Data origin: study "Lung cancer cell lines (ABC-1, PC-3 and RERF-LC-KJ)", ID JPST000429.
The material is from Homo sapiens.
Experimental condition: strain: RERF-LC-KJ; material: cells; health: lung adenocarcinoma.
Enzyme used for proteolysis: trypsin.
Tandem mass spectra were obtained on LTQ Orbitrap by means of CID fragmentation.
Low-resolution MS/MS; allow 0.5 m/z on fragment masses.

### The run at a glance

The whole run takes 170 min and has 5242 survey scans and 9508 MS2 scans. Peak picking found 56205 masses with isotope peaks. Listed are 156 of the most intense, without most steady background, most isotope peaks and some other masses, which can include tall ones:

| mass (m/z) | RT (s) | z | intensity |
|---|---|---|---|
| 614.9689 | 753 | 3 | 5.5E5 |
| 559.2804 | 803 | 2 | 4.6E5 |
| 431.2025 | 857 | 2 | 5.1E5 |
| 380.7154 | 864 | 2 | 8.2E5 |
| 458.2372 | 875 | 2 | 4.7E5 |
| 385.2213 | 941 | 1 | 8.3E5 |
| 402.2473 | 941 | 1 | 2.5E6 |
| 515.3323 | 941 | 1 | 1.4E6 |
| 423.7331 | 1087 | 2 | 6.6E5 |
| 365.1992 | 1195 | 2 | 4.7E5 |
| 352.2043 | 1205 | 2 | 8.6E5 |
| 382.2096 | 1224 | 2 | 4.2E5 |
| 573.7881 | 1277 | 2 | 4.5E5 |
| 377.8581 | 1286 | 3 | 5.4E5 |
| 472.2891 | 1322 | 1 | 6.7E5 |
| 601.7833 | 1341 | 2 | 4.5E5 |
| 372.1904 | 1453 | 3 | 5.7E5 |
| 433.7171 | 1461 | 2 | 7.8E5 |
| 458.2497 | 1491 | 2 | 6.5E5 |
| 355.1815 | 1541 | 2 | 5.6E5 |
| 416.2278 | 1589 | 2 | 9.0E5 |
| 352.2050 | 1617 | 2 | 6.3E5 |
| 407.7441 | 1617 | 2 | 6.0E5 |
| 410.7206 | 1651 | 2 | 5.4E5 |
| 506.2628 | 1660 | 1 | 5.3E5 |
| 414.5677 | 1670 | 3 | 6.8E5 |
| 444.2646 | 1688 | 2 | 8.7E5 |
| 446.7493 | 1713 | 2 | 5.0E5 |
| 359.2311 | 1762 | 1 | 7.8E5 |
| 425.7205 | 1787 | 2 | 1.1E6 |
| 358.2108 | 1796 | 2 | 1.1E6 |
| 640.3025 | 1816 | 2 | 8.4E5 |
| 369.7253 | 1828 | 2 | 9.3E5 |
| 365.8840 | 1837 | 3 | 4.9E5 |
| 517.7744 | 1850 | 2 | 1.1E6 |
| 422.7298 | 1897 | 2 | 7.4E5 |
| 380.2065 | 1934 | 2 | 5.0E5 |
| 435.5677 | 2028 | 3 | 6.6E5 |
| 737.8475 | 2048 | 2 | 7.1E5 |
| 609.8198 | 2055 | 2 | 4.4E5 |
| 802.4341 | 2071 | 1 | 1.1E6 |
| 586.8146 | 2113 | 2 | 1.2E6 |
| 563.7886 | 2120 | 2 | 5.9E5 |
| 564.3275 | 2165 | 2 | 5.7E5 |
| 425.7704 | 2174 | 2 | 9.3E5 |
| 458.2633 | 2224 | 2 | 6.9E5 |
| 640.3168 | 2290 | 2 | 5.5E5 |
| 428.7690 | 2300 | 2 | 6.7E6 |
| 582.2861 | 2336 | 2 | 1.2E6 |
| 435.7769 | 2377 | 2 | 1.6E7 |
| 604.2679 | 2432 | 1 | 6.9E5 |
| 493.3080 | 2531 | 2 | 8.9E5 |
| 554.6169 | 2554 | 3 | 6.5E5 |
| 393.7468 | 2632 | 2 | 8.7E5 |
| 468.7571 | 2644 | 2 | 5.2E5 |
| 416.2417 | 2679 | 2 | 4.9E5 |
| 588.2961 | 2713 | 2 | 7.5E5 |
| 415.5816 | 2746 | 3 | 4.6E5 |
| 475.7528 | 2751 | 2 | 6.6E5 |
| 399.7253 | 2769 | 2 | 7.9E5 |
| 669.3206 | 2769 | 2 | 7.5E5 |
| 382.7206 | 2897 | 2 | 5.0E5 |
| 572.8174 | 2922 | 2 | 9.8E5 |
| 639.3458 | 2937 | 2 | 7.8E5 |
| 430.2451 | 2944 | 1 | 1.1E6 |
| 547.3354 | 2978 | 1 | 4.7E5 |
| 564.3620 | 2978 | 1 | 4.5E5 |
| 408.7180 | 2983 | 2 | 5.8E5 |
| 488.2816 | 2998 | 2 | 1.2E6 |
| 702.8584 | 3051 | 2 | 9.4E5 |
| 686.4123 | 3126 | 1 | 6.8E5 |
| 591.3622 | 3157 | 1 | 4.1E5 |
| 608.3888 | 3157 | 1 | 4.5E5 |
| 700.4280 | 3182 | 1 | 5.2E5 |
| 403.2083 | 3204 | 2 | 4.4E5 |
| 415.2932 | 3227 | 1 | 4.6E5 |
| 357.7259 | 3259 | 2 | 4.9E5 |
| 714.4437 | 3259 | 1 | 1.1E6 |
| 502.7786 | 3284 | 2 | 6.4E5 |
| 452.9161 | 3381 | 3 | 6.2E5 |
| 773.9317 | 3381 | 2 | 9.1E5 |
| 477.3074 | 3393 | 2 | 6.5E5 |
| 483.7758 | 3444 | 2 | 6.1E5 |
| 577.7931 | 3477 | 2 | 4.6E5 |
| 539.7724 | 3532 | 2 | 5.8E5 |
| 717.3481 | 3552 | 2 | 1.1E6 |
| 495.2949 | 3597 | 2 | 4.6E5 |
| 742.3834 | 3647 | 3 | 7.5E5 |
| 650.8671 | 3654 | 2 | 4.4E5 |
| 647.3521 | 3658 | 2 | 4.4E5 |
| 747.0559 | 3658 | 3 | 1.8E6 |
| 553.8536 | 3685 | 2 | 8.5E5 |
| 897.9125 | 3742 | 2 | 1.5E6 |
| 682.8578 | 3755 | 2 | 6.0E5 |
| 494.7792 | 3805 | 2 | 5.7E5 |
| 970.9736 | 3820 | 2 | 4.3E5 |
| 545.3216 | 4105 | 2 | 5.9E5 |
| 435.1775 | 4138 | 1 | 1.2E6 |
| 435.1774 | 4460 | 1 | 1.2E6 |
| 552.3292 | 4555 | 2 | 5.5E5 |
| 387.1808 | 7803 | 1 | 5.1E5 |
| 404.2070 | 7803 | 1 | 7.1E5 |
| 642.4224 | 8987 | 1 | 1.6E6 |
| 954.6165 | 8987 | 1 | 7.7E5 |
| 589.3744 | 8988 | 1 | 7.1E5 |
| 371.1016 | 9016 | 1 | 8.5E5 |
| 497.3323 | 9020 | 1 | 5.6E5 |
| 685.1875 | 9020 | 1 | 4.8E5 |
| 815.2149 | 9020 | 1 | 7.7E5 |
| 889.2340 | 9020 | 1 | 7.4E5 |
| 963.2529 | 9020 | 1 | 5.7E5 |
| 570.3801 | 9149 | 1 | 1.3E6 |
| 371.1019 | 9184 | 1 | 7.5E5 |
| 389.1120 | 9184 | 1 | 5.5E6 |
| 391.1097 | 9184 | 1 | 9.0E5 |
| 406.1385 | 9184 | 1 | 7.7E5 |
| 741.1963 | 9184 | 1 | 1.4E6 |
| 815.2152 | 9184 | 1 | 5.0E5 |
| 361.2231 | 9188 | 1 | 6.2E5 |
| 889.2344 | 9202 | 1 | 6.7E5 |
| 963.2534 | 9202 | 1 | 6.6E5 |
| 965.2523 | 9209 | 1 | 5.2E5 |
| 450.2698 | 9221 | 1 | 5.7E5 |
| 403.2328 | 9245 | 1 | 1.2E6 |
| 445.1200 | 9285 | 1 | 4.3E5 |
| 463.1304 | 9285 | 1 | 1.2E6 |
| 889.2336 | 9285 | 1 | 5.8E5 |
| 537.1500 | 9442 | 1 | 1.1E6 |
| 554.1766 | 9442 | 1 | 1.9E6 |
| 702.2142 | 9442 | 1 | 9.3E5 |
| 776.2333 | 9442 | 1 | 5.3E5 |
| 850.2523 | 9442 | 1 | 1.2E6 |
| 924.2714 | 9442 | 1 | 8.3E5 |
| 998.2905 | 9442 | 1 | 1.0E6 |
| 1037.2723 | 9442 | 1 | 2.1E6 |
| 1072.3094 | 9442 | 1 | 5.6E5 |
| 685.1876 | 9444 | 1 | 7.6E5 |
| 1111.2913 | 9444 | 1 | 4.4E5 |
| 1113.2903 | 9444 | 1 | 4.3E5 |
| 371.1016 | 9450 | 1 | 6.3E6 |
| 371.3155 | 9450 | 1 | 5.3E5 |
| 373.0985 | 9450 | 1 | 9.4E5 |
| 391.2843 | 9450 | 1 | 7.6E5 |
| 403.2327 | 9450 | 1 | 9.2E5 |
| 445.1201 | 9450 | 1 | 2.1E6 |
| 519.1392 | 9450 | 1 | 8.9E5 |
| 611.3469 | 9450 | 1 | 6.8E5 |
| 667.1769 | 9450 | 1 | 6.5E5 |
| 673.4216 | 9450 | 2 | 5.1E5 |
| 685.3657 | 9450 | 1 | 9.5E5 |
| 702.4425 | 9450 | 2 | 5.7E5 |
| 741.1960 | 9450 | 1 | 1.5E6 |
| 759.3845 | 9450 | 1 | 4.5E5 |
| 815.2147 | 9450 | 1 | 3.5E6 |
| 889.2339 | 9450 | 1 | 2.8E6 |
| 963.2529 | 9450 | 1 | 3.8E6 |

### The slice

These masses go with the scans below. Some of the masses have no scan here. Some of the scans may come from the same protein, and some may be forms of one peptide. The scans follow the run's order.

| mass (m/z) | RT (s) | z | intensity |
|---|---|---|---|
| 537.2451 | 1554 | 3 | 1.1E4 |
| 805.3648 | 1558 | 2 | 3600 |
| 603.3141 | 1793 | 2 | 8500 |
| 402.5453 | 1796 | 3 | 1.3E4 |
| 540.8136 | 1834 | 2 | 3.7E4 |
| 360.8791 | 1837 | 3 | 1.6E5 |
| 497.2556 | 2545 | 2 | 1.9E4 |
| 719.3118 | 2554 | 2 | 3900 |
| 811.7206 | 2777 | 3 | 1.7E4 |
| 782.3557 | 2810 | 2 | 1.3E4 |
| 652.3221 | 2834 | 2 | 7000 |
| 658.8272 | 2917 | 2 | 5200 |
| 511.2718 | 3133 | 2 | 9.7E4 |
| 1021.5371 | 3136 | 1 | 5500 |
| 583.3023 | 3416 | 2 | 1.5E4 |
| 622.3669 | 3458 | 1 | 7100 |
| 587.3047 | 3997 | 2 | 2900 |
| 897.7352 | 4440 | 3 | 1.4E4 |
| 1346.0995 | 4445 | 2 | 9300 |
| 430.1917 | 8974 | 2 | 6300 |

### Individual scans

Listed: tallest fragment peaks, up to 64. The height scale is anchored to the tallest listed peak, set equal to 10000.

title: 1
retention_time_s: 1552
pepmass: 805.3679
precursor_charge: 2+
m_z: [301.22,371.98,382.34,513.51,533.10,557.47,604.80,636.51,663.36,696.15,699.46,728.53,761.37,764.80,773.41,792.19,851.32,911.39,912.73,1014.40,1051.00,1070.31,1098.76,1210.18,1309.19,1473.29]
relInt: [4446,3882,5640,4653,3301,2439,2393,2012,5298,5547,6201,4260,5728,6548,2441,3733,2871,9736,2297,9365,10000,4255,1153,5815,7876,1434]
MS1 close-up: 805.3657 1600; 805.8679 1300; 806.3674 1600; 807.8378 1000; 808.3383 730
ID: HYVIADTDEM(ox)SANK - 90%
Source protein: UDP-N-acetylglucosamine transferase subunit ALG14 (ALG14, Q96F25)
Explained peaks:
* 301.22 = b2
* 382.34 = b3-18
* 513.51 = b4
* 699.46 = b6
* 911.39 = y8

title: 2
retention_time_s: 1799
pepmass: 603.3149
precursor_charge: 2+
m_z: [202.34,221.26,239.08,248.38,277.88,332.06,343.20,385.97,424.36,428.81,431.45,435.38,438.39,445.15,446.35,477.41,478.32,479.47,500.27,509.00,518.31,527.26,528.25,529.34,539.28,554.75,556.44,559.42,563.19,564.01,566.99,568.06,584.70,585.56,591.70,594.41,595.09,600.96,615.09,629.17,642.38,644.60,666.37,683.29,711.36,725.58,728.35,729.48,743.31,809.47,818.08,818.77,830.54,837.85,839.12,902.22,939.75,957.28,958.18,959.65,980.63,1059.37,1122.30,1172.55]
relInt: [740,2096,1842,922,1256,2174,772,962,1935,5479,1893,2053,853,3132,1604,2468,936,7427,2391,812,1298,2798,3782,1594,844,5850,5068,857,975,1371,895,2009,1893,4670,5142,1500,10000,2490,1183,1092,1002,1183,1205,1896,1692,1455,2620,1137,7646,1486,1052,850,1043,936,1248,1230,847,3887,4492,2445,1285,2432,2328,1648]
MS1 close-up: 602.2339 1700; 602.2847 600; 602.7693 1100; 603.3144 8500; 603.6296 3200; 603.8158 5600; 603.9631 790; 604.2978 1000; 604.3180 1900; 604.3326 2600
ID: QNSVADTNKTK - 90%
Source protein: Phosphatidylinositol-3-phosphate phosphatase MTMR1 (MTMR1, Q13613)
Explained peaks:
* 428.81 = b4
* 500.27 = b5
* 539.28 = y10(2+)
* 594.41 = prec-18(2+)
* 595.09 = prec-17(2+)
* 615.09 = b6
* 958.18 = b9
* 1059.37 = b10

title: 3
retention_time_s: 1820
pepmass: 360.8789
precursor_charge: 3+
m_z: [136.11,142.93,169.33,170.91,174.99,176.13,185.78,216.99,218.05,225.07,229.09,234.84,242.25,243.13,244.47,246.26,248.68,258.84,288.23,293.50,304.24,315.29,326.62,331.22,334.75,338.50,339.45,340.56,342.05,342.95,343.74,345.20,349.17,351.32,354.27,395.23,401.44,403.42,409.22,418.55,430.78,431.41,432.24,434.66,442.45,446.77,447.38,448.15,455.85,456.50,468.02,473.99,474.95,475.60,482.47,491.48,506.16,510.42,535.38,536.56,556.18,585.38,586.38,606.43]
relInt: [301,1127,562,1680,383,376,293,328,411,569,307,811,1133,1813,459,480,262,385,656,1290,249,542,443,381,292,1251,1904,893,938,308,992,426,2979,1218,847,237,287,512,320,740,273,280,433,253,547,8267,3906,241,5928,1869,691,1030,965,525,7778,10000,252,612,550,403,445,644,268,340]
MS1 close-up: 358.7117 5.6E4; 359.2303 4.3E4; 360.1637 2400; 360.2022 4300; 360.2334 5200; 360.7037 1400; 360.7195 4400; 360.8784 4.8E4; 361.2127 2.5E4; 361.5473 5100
ID: VASHTPSLLR - 99%
Source protein: BH3-interacting domain death agonist (BID, P55957)
Explained peaks:
* 293.50 = y5(2+)
* 343.74 = y6(2+)
* 395.23 = b4
* 401.44 = y3
* 446.77 = y8-18(2+)
* 455.85 = y8(2+)
* 482.47 = y9-18(2+)
* 491.48 = y9(2+)
* 585.38 = y5
* 586.38 = y5 13C

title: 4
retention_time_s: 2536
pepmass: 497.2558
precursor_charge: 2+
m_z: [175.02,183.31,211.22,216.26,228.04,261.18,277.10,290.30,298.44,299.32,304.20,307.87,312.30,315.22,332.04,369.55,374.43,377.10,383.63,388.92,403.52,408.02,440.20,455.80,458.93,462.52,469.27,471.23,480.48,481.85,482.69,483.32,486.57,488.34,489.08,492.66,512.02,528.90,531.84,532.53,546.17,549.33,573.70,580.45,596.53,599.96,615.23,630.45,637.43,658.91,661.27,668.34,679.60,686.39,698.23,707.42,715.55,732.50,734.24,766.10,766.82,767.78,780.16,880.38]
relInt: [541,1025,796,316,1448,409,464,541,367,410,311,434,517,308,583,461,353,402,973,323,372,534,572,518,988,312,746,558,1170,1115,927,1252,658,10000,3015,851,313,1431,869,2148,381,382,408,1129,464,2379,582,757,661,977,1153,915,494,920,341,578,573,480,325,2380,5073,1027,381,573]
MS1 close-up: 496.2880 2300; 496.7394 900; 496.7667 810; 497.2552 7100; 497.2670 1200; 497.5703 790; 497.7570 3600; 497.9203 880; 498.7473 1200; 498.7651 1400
ID: INSFELDR - 99%
Source protein: UDP-N-acetylglucosamine transferase subunit ALG14 (ALG14, Q96F25)
Explained peaks:
* 175.02 = y1
* 228.04 = b2
* 315.22 = b3
* 383.63 = y6(2+)
* 488.34 = prec-18(2+)
* 489.08 = prec-17(2+)
* 661.27 = y5-18
* 686.39 = b6-18
* 766.10 = y6
* 880.38 = y7

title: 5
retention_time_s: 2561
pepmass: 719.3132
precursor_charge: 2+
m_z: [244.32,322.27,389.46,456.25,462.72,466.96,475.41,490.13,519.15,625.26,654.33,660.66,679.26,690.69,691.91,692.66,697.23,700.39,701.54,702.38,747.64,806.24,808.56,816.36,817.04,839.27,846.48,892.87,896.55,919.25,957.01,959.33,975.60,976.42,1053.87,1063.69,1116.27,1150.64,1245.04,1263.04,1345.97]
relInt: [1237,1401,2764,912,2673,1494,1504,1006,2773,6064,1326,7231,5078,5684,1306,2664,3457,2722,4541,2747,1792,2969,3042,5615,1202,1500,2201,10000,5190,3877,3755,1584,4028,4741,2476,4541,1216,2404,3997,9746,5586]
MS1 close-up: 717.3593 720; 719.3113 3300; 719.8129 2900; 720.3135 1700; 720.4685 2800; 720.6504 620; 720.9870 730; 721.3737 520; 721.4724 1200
ID: [+42.0106]-MDC[+71.0371]EVNNGSSLR - 90%
Source protein: BH3-interacting domain death agonist (BID, P55957)
Explained peaks:
* 519.15 = y5
* 747.64 = y7
* 846.48 = y8
* 919.25 = b7
* 959.33 = b8-17
* 975.60 = y9
* 976.42 = b8
* 1150.64 = b10

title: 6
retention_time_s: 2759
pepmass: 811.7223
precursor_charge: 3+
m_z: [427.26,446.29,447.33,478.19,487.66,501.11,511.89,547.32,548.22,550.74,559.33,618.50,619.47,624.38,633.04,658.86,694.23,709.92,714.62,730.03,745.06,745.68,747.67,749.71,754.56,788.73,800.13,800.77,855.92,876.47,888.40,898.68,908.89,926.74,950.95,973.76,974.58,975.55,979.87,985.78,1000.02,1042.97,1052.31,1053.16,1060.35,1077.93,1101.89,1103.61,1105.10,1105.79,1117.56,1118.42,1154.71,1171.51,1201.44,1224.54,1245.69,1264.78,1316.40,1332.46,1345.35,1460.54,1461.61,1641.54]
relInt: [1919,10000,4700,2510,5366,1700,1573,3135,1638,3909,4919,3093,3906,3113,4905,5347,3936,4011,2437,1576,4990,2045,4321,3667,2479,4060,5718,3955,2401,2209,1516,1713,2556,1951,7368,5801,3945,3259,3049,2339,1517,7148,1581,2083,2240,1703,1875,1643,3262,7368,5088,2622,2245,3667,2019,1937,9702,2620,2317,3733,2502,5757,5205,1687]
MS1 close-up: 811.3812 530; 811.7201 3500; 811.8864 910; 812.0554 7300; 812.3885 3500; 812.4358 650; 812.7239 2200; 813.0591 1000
ID: AMKPPGGESSNLFGSPEEATPSSR - 90%
Explained peaks:
* 446.29 = y4
* 547.32 = y5
* 559.33 = y11(2+)
* 618.50 = y6
* 633.04 = y12(2+)
* 658.86 = b13(2+)
* 747.67 = y7
* 876.47 = y8
* 908.89 = b18(2+)
* 926.74 = y18(2+)
* 973.76 = y9
* 974.58 = y9 13C
* 985.78 = b20-18(2+)
* 1042.97 = b21(2+)
* 1052.31 = y21(2+)
* 1060.35 = y10
* 1117.56 = y11
* 1118.42 = y11 13C
* 1264.78 = y12
* 1460.54 = b15
* 1461.61 = b15 13C

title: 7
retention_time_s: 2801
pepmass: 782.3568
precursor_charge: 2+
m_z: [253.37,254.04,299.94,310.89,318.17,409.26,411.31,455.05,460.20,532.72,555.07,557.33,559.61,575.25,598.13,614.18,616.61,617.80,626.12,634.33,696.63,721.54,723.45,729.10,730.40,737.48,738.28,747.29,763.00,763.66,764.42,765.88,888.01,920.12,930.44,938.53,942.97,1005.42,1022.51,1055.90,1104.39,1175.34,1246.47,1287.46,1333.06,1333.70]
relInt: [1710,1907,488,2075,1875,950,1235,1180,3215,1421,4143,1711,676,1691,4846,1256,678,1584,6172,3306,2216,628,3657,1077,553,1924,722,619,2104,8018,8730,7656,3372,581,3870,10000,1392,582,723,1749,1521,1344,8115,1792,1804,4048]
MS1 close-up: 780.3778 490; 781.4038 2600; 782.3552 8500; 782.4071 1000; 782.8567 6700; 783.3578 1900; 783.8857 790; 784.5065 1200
ID: YFEADPPGQVAASPD - 99%
Source protein: 5-hydroxymethyl-dUMP N-hydrolase (DNPH1, O43598)
Explained peaks:
* 299.94 = y3-18
* 310.89 = b2
* 318.17 = y3
* 460.20 = y5
* 626.12 = b5
* 723.45 = b6
* 938.53 = y10
* 1005.42 = b9
* 1104.39 = b10
* 1175.34 = b11
* 1246.47 = b12
* 1333.70 = b13

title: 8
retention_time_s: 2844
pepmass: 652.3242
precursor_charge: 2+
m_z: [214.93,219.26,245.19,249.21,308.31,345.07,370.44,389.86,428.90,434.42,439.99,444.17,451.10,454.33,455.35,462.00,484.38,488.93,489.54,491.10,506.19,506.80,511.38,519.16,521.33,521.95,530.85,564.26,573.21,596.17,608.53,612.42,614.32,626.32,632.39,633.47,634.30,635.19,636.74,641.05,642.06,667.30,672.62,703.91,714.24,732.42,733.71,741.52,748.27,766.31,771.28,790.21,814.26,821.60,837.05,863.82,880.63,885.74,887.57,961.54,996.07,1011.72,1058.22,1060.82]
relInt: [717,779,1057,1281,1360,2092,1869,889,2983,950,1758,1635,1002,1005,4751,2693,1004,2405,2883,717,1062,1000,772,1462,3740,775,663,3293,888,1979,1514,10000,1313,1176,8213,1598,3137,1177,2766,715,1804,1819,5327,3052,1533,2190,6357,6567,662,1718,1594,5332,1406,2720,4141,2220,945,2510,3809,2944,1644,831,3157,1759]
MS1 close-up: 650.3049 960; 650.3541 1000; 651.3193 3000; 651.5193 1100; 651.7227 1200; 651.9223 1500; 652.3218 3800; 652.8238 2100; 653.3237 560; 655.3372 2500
ID: DEC[+71.0371]NVVEVVAR - 90%
Source protein: Nucleoplasmin-3 (NPM3, O75607)
Explained peaks:
* 245.19 = b2
* 614.32 = b5-18
* 632.39 = b5
* 633.47 = b5 13C
* 672.62 = y6
* 885.74 = y8

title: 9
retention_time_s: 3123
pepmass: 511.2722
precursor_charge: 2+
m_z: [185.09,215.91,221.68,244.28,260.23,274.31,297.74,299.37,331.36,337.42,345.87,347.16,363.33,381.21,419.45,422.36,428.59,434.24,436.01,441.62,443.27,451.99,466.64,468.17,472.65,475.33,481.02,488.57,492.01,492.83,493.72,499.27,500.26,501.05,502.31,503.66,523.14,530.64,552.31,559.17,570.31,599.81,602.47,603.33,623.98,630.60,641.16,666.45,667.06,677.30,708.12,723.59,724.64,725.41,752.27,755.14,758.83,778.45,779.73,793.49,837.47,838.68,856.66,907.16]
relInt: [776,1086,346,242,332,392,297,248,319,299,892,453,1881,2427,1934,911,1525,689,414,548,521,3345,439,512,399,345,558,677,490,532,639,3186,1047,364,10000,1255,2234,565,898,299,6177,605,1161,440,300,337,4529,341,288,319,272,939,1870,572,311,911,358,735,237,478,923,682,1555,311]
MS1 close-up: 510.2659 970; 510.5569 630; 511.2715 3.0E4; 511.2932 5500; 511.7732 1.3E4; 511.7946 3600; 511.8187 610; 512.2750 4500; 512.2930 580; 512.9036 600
ID: VQASLAANTF - 99%
Source protein: Transcription factor BTF3 (BTF3, P20290)
Explained peaks:
* 381.21 = y3
* 434.24 = y4-18
* 451.99 = y4
* 499.27 = b5
* 500.26 = b5 13C
* 502.31 = prec-18(2+)
* 523.14 = y5
* 552.31 = b6-18
* 570.31 = b6
* 641.16 = b7
* 723.59 = y7
* 856.66 = b9

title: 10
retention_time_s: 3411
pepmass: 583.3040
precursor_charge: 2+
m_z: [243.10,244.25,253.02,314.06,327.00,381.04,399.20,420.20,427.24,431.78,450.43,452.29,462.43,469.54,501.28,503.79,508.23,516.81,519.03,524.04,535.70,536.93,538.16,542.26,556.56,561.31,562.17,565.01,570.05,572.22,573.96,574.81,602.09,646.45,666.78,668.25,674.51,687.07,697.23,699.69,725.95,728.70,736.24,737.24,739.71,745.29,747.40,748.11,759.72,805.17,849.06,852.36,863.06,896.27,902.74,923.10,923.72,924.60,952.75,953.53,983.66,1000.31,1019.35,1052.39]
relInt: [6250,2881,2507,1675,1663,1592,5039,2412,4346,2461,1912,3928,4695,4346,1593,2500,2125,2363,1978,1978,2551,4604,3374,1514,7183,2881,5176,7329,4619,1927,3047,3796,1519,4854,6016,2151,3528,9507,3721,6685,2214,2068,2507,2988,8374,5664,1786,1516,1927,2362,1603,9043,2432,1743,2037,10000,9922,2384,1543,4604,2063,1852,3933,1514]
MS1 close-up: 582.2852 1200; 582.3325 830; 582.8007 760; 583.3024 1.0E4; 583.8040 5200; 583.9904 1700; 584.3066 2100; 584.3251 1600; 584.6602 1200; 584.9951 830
ID: LEALC[+71.0371]FDGVK - 90%
Source protein: Eukaryotic translation initiation factor 1A, Y-chromosomal (EIF1AY, O14602)
Explained peaks:
* 243.10 = b2
* 314.06 = b3
* 427.24 = b4
* 462.43 = y8(2+)
* 565.01 = y5
* 573.96 = prec-18(2+)
* 852.36 = y7
* 923.72 = y8
* 924.60 = y8 13C
* 1019.35 = b9
* 1052.39 = y9

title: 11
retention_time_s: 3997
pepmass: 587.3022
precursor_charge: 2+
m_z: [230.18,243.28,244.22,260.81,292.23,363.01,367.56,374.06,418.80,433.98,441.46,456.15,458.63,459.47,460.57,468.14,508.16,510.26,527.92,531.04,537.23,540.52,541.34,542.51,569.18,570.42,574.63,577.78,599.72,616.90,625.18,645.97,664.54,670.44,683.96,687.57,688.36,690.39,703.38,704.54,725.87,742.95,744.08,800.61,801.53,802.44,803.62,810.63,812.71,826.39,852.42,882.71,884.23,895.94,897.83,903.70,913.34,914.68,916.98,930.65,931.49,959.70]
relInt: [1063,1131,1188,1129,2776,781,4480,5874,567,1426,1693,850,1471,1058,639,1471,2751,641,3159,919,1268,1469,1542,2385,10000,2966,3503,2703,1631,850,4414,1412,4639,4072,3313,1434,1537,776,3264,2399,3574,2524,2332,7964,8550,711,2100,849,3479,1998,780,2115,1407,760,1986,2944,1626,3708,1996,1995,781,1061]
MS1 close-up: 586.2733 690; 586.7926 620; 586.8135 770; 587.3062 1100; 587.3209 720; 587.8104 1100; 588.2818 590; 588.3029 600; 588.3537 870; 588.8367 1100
ID: ELSC[+71.0371]QAPLNK - 90%
Source protein: Ubinuclein-1 (UBN1, Q9NPG3)
Explained peaks:
* 243.28 = b2
* 244.22 = y2-17
* 374.06 = y3
* 542.51 = y5
* 670.44 = y6
* 703.38 = b6
* 800.61 = b7

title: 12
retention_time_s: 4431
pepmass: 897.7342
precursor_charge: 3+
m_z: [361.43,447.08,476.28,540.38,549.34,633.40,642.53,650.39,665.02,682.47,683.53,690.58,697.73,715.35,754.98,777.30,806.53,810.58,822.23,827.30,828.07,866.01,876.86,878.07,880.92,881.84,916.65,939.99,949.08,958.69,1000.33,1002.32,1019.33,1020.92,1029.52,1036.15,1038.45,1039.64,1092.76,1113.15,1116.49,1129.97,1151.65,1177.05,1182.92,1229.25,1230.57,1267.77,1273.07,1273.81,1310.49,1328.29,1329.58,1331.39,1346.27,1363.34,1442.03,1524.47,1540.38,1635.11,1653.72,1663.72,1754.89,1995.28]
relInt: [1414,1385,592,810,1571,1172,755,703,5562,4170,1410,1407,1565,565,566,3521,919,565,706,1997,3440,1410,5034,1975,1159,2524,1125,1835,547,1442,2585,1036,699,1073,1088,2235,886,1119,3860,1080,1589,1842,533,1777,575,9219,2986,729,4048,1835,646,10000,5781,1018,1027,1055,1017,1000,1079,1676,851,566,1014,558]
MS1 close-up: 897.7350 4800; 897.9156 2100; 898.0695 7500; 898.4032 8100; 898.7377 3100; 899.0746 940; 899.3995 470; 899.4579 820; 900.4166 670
ID: APLATGEDDDDEVPDLVENFDEASK - 90%
Source protein: Transcription factor BTF3 (BTF3, P20290)
Explained peaks:
* 665.02 = b13(2+)
* 682.47 = y12(2+)
* 754.98 = b8
* 827.30 = b16(2+)
* 876.86 = b17(2+)
* 1038.45 = y9
* 1129.97 = b21(2+)
* 1229.25 = b12 or b23(2+)
* 1273.07 = b24(2+)
* 1328.29 = b13
* 1363.34 = y12
* 1540.38 = b15
* 1653.72 = b16

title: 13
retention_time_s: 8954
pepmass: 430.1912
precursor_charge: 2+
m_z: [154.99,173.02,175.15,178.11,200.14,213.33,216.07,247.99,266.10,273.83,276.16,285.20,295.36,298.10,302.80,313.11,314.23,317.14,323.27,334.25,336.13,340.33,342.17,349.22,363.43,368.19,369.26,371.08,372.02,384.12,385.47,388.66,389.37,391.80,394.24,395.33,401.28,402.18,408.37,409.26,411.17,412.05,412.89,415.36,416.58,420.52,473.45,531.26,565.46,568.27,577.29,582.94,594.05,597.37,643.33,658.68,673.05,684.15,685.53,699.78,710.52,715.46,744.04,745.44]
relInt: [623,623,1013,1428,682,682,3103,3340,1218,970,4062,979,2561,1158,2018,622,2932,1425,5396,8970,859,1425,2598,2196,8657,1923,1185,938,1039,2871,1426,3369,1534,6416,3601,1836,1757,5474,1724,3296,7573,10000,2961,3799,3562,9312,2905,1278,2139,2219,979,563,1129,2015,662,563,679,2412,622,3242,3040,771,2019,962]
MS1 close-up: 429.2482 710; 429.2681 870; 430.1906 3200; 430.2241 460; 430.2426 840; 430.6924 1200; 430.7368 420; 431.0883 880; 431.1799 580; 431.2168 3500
ID: C[+71.0371]STGYEK isolated at M+1 - 35% or anything else - 65%
Source protein: Nuclear pore complex protein Nup153 (NUP153, P49790), if the peptide is right
Explained peaks:
* 276.16 = y2
* 363.43 = b3
* 597.37 = y5

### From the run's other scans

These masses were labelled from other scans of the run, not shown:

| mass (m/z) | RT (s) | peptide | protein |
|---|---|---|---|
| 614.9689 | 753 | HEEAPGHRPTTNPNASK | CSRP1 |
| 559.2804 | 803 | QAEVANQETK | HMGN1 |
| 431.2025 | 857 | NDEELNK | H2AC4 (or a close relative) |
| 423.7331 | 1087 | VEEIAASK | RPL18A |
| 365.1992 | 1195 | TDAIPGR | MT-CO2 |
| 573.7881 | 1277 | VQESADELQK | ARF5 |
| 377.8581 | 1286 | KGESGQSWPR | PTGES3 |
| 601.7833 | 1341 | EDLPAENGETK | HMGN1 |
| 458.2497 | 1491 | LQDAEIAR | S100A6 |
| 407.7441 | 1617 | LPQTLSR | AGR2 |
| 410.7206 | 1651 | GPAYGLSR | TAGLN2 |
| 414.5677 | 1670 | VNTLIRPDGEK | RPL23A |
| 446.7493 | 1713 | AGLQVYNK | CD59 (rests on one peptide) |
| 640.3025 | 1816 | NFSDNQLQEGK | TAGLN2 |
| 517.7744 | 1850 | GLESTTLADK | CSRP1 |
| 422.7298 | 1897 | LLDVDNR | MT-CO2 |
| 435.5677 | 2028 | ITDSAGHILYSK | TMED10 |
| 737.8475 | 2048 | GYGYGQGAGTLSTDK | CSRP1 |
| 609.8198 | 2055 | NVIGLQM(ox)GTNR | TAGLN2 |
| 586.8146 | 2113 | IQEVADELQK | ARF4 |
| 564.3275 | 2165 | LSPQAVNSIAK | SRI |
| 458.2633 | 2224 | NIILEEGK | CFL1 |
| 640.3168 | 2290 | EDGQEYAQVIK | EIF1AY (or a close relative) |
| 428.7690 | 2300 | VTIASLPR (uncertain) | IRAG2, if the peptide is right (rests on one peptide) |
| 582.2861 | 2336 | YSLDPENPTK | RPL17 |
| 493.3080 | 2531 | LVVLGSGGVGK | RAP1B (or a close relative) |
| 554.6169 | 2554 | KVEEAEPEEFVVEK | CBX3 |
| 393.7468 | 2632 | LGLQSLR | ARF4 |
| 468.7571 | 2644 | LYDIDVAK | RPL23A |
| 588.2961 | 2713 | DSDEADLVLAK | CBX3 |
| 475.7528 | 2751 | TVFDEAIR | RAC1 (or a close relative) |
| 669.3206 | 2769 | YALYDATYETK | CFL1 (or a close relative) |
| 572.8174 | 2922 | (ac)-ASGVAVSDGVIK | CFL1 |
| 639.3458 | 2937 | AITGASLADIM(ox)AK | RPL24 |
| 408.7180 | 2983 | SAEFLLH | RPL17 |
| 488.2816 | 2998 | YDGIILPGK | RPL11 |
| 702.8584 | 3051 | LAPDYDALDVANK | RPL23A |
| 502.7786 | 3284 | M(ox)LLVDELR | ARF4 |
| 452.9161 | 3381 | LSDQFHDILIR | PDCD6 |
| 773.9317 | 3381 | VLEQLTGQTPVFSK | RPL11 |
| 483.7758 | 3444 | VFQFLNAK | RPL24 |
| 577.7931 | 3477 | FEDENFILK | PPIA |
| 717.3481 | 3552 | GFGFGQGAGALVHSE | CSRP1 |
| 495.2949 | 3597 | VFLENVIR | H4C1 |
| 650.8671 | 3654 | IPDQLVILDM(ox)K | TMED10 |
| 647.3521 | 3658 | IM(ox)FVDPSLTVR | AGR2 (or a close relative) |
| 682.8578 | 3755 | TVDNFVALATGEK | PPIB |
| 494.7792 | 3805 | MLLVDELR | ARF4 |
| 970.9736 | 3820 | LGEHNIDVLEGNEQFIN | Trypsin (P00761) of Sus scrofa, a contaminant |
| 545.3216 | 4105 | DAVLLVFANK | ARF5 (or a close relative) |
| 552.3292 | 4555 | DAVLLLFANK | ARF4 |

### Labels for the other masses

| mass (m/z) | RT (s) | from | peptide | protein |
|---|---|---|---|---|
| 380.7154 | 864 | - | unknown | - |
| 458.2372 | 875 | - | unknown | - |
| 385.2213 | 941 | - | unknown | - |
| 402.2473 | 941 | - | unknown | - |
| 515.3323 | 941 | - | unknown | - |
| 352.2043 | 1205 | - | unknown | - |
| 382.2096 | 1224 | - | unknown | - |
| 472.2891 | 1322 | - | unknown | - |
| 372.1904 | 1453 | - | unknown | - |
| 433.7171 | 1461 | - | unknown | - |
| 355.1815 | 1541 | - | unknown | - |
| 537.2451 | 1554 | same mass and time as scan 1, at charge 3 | HYVIADTDEM(ox)SANK | ALG14 |
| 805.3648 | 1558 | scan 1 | HYVIADTDEM(ox)SANK | ALG14 |
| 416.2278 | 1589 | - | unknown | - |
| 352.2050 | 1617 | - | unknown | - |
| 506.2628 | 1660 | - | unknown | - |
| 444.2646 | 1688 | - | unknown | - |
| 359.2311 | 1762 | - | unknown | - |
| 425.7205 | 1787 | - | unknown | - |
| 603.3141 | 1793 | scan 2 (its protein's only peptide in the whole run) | QNSVADTNKTK | MTMR1 (rests on one peptide) |
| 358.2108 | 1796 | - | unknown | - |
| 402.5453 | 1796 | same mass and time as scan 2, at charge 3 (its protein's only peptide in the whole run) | QNSVADTNKTK | MTMR1 (rests on one peptide) |
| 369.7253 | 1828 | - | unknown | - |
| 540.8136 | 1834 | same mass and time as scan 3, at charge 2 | VASHTPSLLR | BID |
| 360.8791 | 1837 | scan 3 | VASHTPSLLR | BID |
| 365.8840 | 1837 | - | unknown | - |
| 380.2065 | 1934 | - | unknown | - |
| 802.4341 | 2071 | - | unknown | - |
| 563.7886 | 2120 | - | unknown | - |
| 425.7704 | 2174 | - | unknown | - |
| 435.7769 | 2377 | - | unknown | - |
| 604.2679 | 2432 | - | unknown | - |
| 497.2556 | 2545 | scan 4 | INSFELDR | ALG14 |
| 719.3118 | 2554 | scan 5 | [+42.0106]-MDC[+71.0371]EVNNGSSLR | BID |
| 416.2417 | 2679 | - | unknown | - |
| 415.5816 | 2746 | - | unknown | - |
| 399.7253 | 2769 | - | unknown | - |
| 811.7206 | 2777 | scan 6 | AMKPPGGESSNLFGSPEEATPSSR | - |
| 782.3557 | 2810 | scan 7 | YFEADPPGQVAASPD | DNPH1 |
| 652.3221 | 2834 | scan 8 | DEC[+71.0371]NVVEVVAR | NPM3 |
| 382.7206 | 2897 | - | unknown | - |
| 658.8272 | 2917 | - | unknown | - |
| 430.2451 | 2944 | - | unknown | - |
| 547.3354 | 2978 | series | probably an ethoxylated polymer, one of a series with steps of C2H4O | - |
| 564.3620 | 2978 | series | probably an ethoxylated polymer, one of a series with steps of C2H4O | - |
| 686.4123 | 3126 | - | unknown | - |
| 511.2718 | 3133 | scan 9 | VQASLAANTF | BTF3 |
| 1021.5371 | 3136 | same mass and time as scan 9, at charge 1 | VQASLAANTF | BTF3 |
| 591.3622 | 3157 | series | probably an ethoxylated polymer, one of a series with steps of C2H4O | - |
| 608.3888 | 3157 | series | probably an ethoxylated polymer, one of a series with steps of C2H4O | - |
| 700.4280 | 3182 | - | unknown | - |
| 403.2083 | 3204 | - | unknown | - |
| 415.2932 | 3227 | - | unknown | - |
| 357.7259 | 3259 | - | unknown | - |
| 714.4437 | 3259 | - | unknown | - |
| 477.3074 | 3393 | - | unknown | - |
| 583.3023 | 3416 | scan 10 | LEALC[+71.0371]FDGVK | EIF1AY |
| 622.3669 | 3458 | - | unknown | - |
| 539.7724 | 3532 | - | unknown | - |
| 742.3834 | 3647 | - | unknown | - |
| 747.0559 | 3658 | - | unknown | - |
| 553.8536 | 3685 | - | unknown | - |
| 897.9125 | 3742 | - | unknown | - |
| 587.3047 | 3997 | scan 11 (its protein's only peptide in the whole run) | ELSC[+71.0371]QAPLNK | UBN1 (rests on one peptide) |
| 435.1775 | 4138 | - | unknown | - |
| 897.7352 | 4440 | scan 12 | APLATGEDDDDEVPDLVENFDEASK | BTF3 |
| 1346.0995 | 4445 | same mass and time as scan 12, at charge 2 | APLATGEDDDDEVPDLVENFDEASK | BTF3 |
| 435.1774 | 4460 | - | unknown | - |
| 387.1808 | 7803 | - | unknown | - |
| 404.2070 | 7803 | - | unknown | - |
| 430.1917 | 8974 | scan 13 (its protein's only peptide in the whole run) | C[+71.0371]STGYEK isolated at M+1 (only a guess) | NUP153, if the peptide is right (rests on one peptide) |
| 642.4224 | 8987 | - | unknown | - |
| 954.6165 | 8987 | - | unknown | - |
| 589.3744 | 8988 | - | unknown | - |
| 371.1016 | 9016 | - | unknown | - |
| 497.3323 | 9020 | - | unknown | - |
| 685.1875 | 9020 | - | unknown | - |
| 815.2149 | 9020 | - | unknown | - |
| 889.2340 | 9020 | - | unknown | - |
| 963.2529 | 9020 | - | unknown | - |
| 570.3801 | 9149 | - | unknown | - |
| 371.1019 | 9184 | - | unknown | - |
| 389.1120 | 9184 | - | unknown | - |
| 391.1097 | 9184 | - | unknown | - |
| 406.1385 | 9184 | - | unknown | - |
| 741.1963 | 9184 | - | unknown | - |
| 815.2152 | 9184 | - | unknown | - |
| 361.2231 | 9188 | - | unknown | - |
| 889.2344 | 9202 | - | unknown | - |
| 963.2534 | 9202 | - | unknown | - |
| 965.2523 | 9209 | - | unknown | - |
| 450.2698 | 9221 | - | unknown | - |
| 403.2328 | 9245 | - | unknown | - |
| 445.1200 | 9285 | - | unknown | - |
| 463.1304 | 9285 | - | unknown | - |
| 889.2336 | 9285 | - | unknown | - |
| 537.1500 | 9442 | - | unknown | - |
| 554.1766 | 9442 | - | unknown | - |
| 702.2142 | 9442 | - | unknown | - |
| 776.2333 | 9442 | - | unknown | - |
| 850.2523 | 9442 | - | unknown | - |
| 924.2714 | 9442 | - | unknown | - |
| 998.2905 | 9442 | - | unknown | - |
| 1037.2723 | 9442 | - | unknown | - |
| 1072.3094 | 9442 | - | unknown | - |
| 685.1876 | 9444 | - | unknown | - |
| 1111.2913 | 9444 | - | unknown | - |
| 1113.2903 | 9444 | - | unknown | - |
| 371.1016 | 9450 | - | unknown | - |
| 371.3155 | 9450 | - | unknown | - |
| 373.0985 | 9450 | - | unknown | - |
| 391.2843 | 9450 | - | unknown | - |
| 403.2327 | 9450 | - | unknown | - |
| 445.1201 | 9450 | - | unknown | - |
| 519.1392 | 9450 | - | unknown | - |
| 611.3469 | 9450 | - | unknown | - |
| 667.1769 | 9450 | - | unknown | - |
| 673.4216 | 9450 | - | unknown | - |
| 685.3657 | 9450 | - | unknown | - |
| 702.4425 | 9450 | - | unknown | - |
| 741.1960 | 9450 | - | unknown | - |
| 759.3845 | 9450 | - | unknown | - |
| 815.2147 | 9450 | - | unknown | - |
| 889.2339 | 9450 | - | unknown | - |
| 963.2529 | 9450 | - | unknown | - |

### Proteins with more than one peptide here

- Scans 1 and 4: 2 peptides of UDP-N-acetylglucosamine transferase subunit ALG14 (ALG14, Q96F25). These scans cover residues 67-88 of its 216 residues.
- Scans 3 and 5: 2 peptides of BH3-interacting domain death agonist (BID, P55957). These scans cover residues 1-12 and 159-168 of its 195 residues.
- Scans 9 and 12: 2 peptides of Transcription factor BTF3 (BTF3, P20290). These scans cover residues 123-132 and 178-202 of its 206 residues.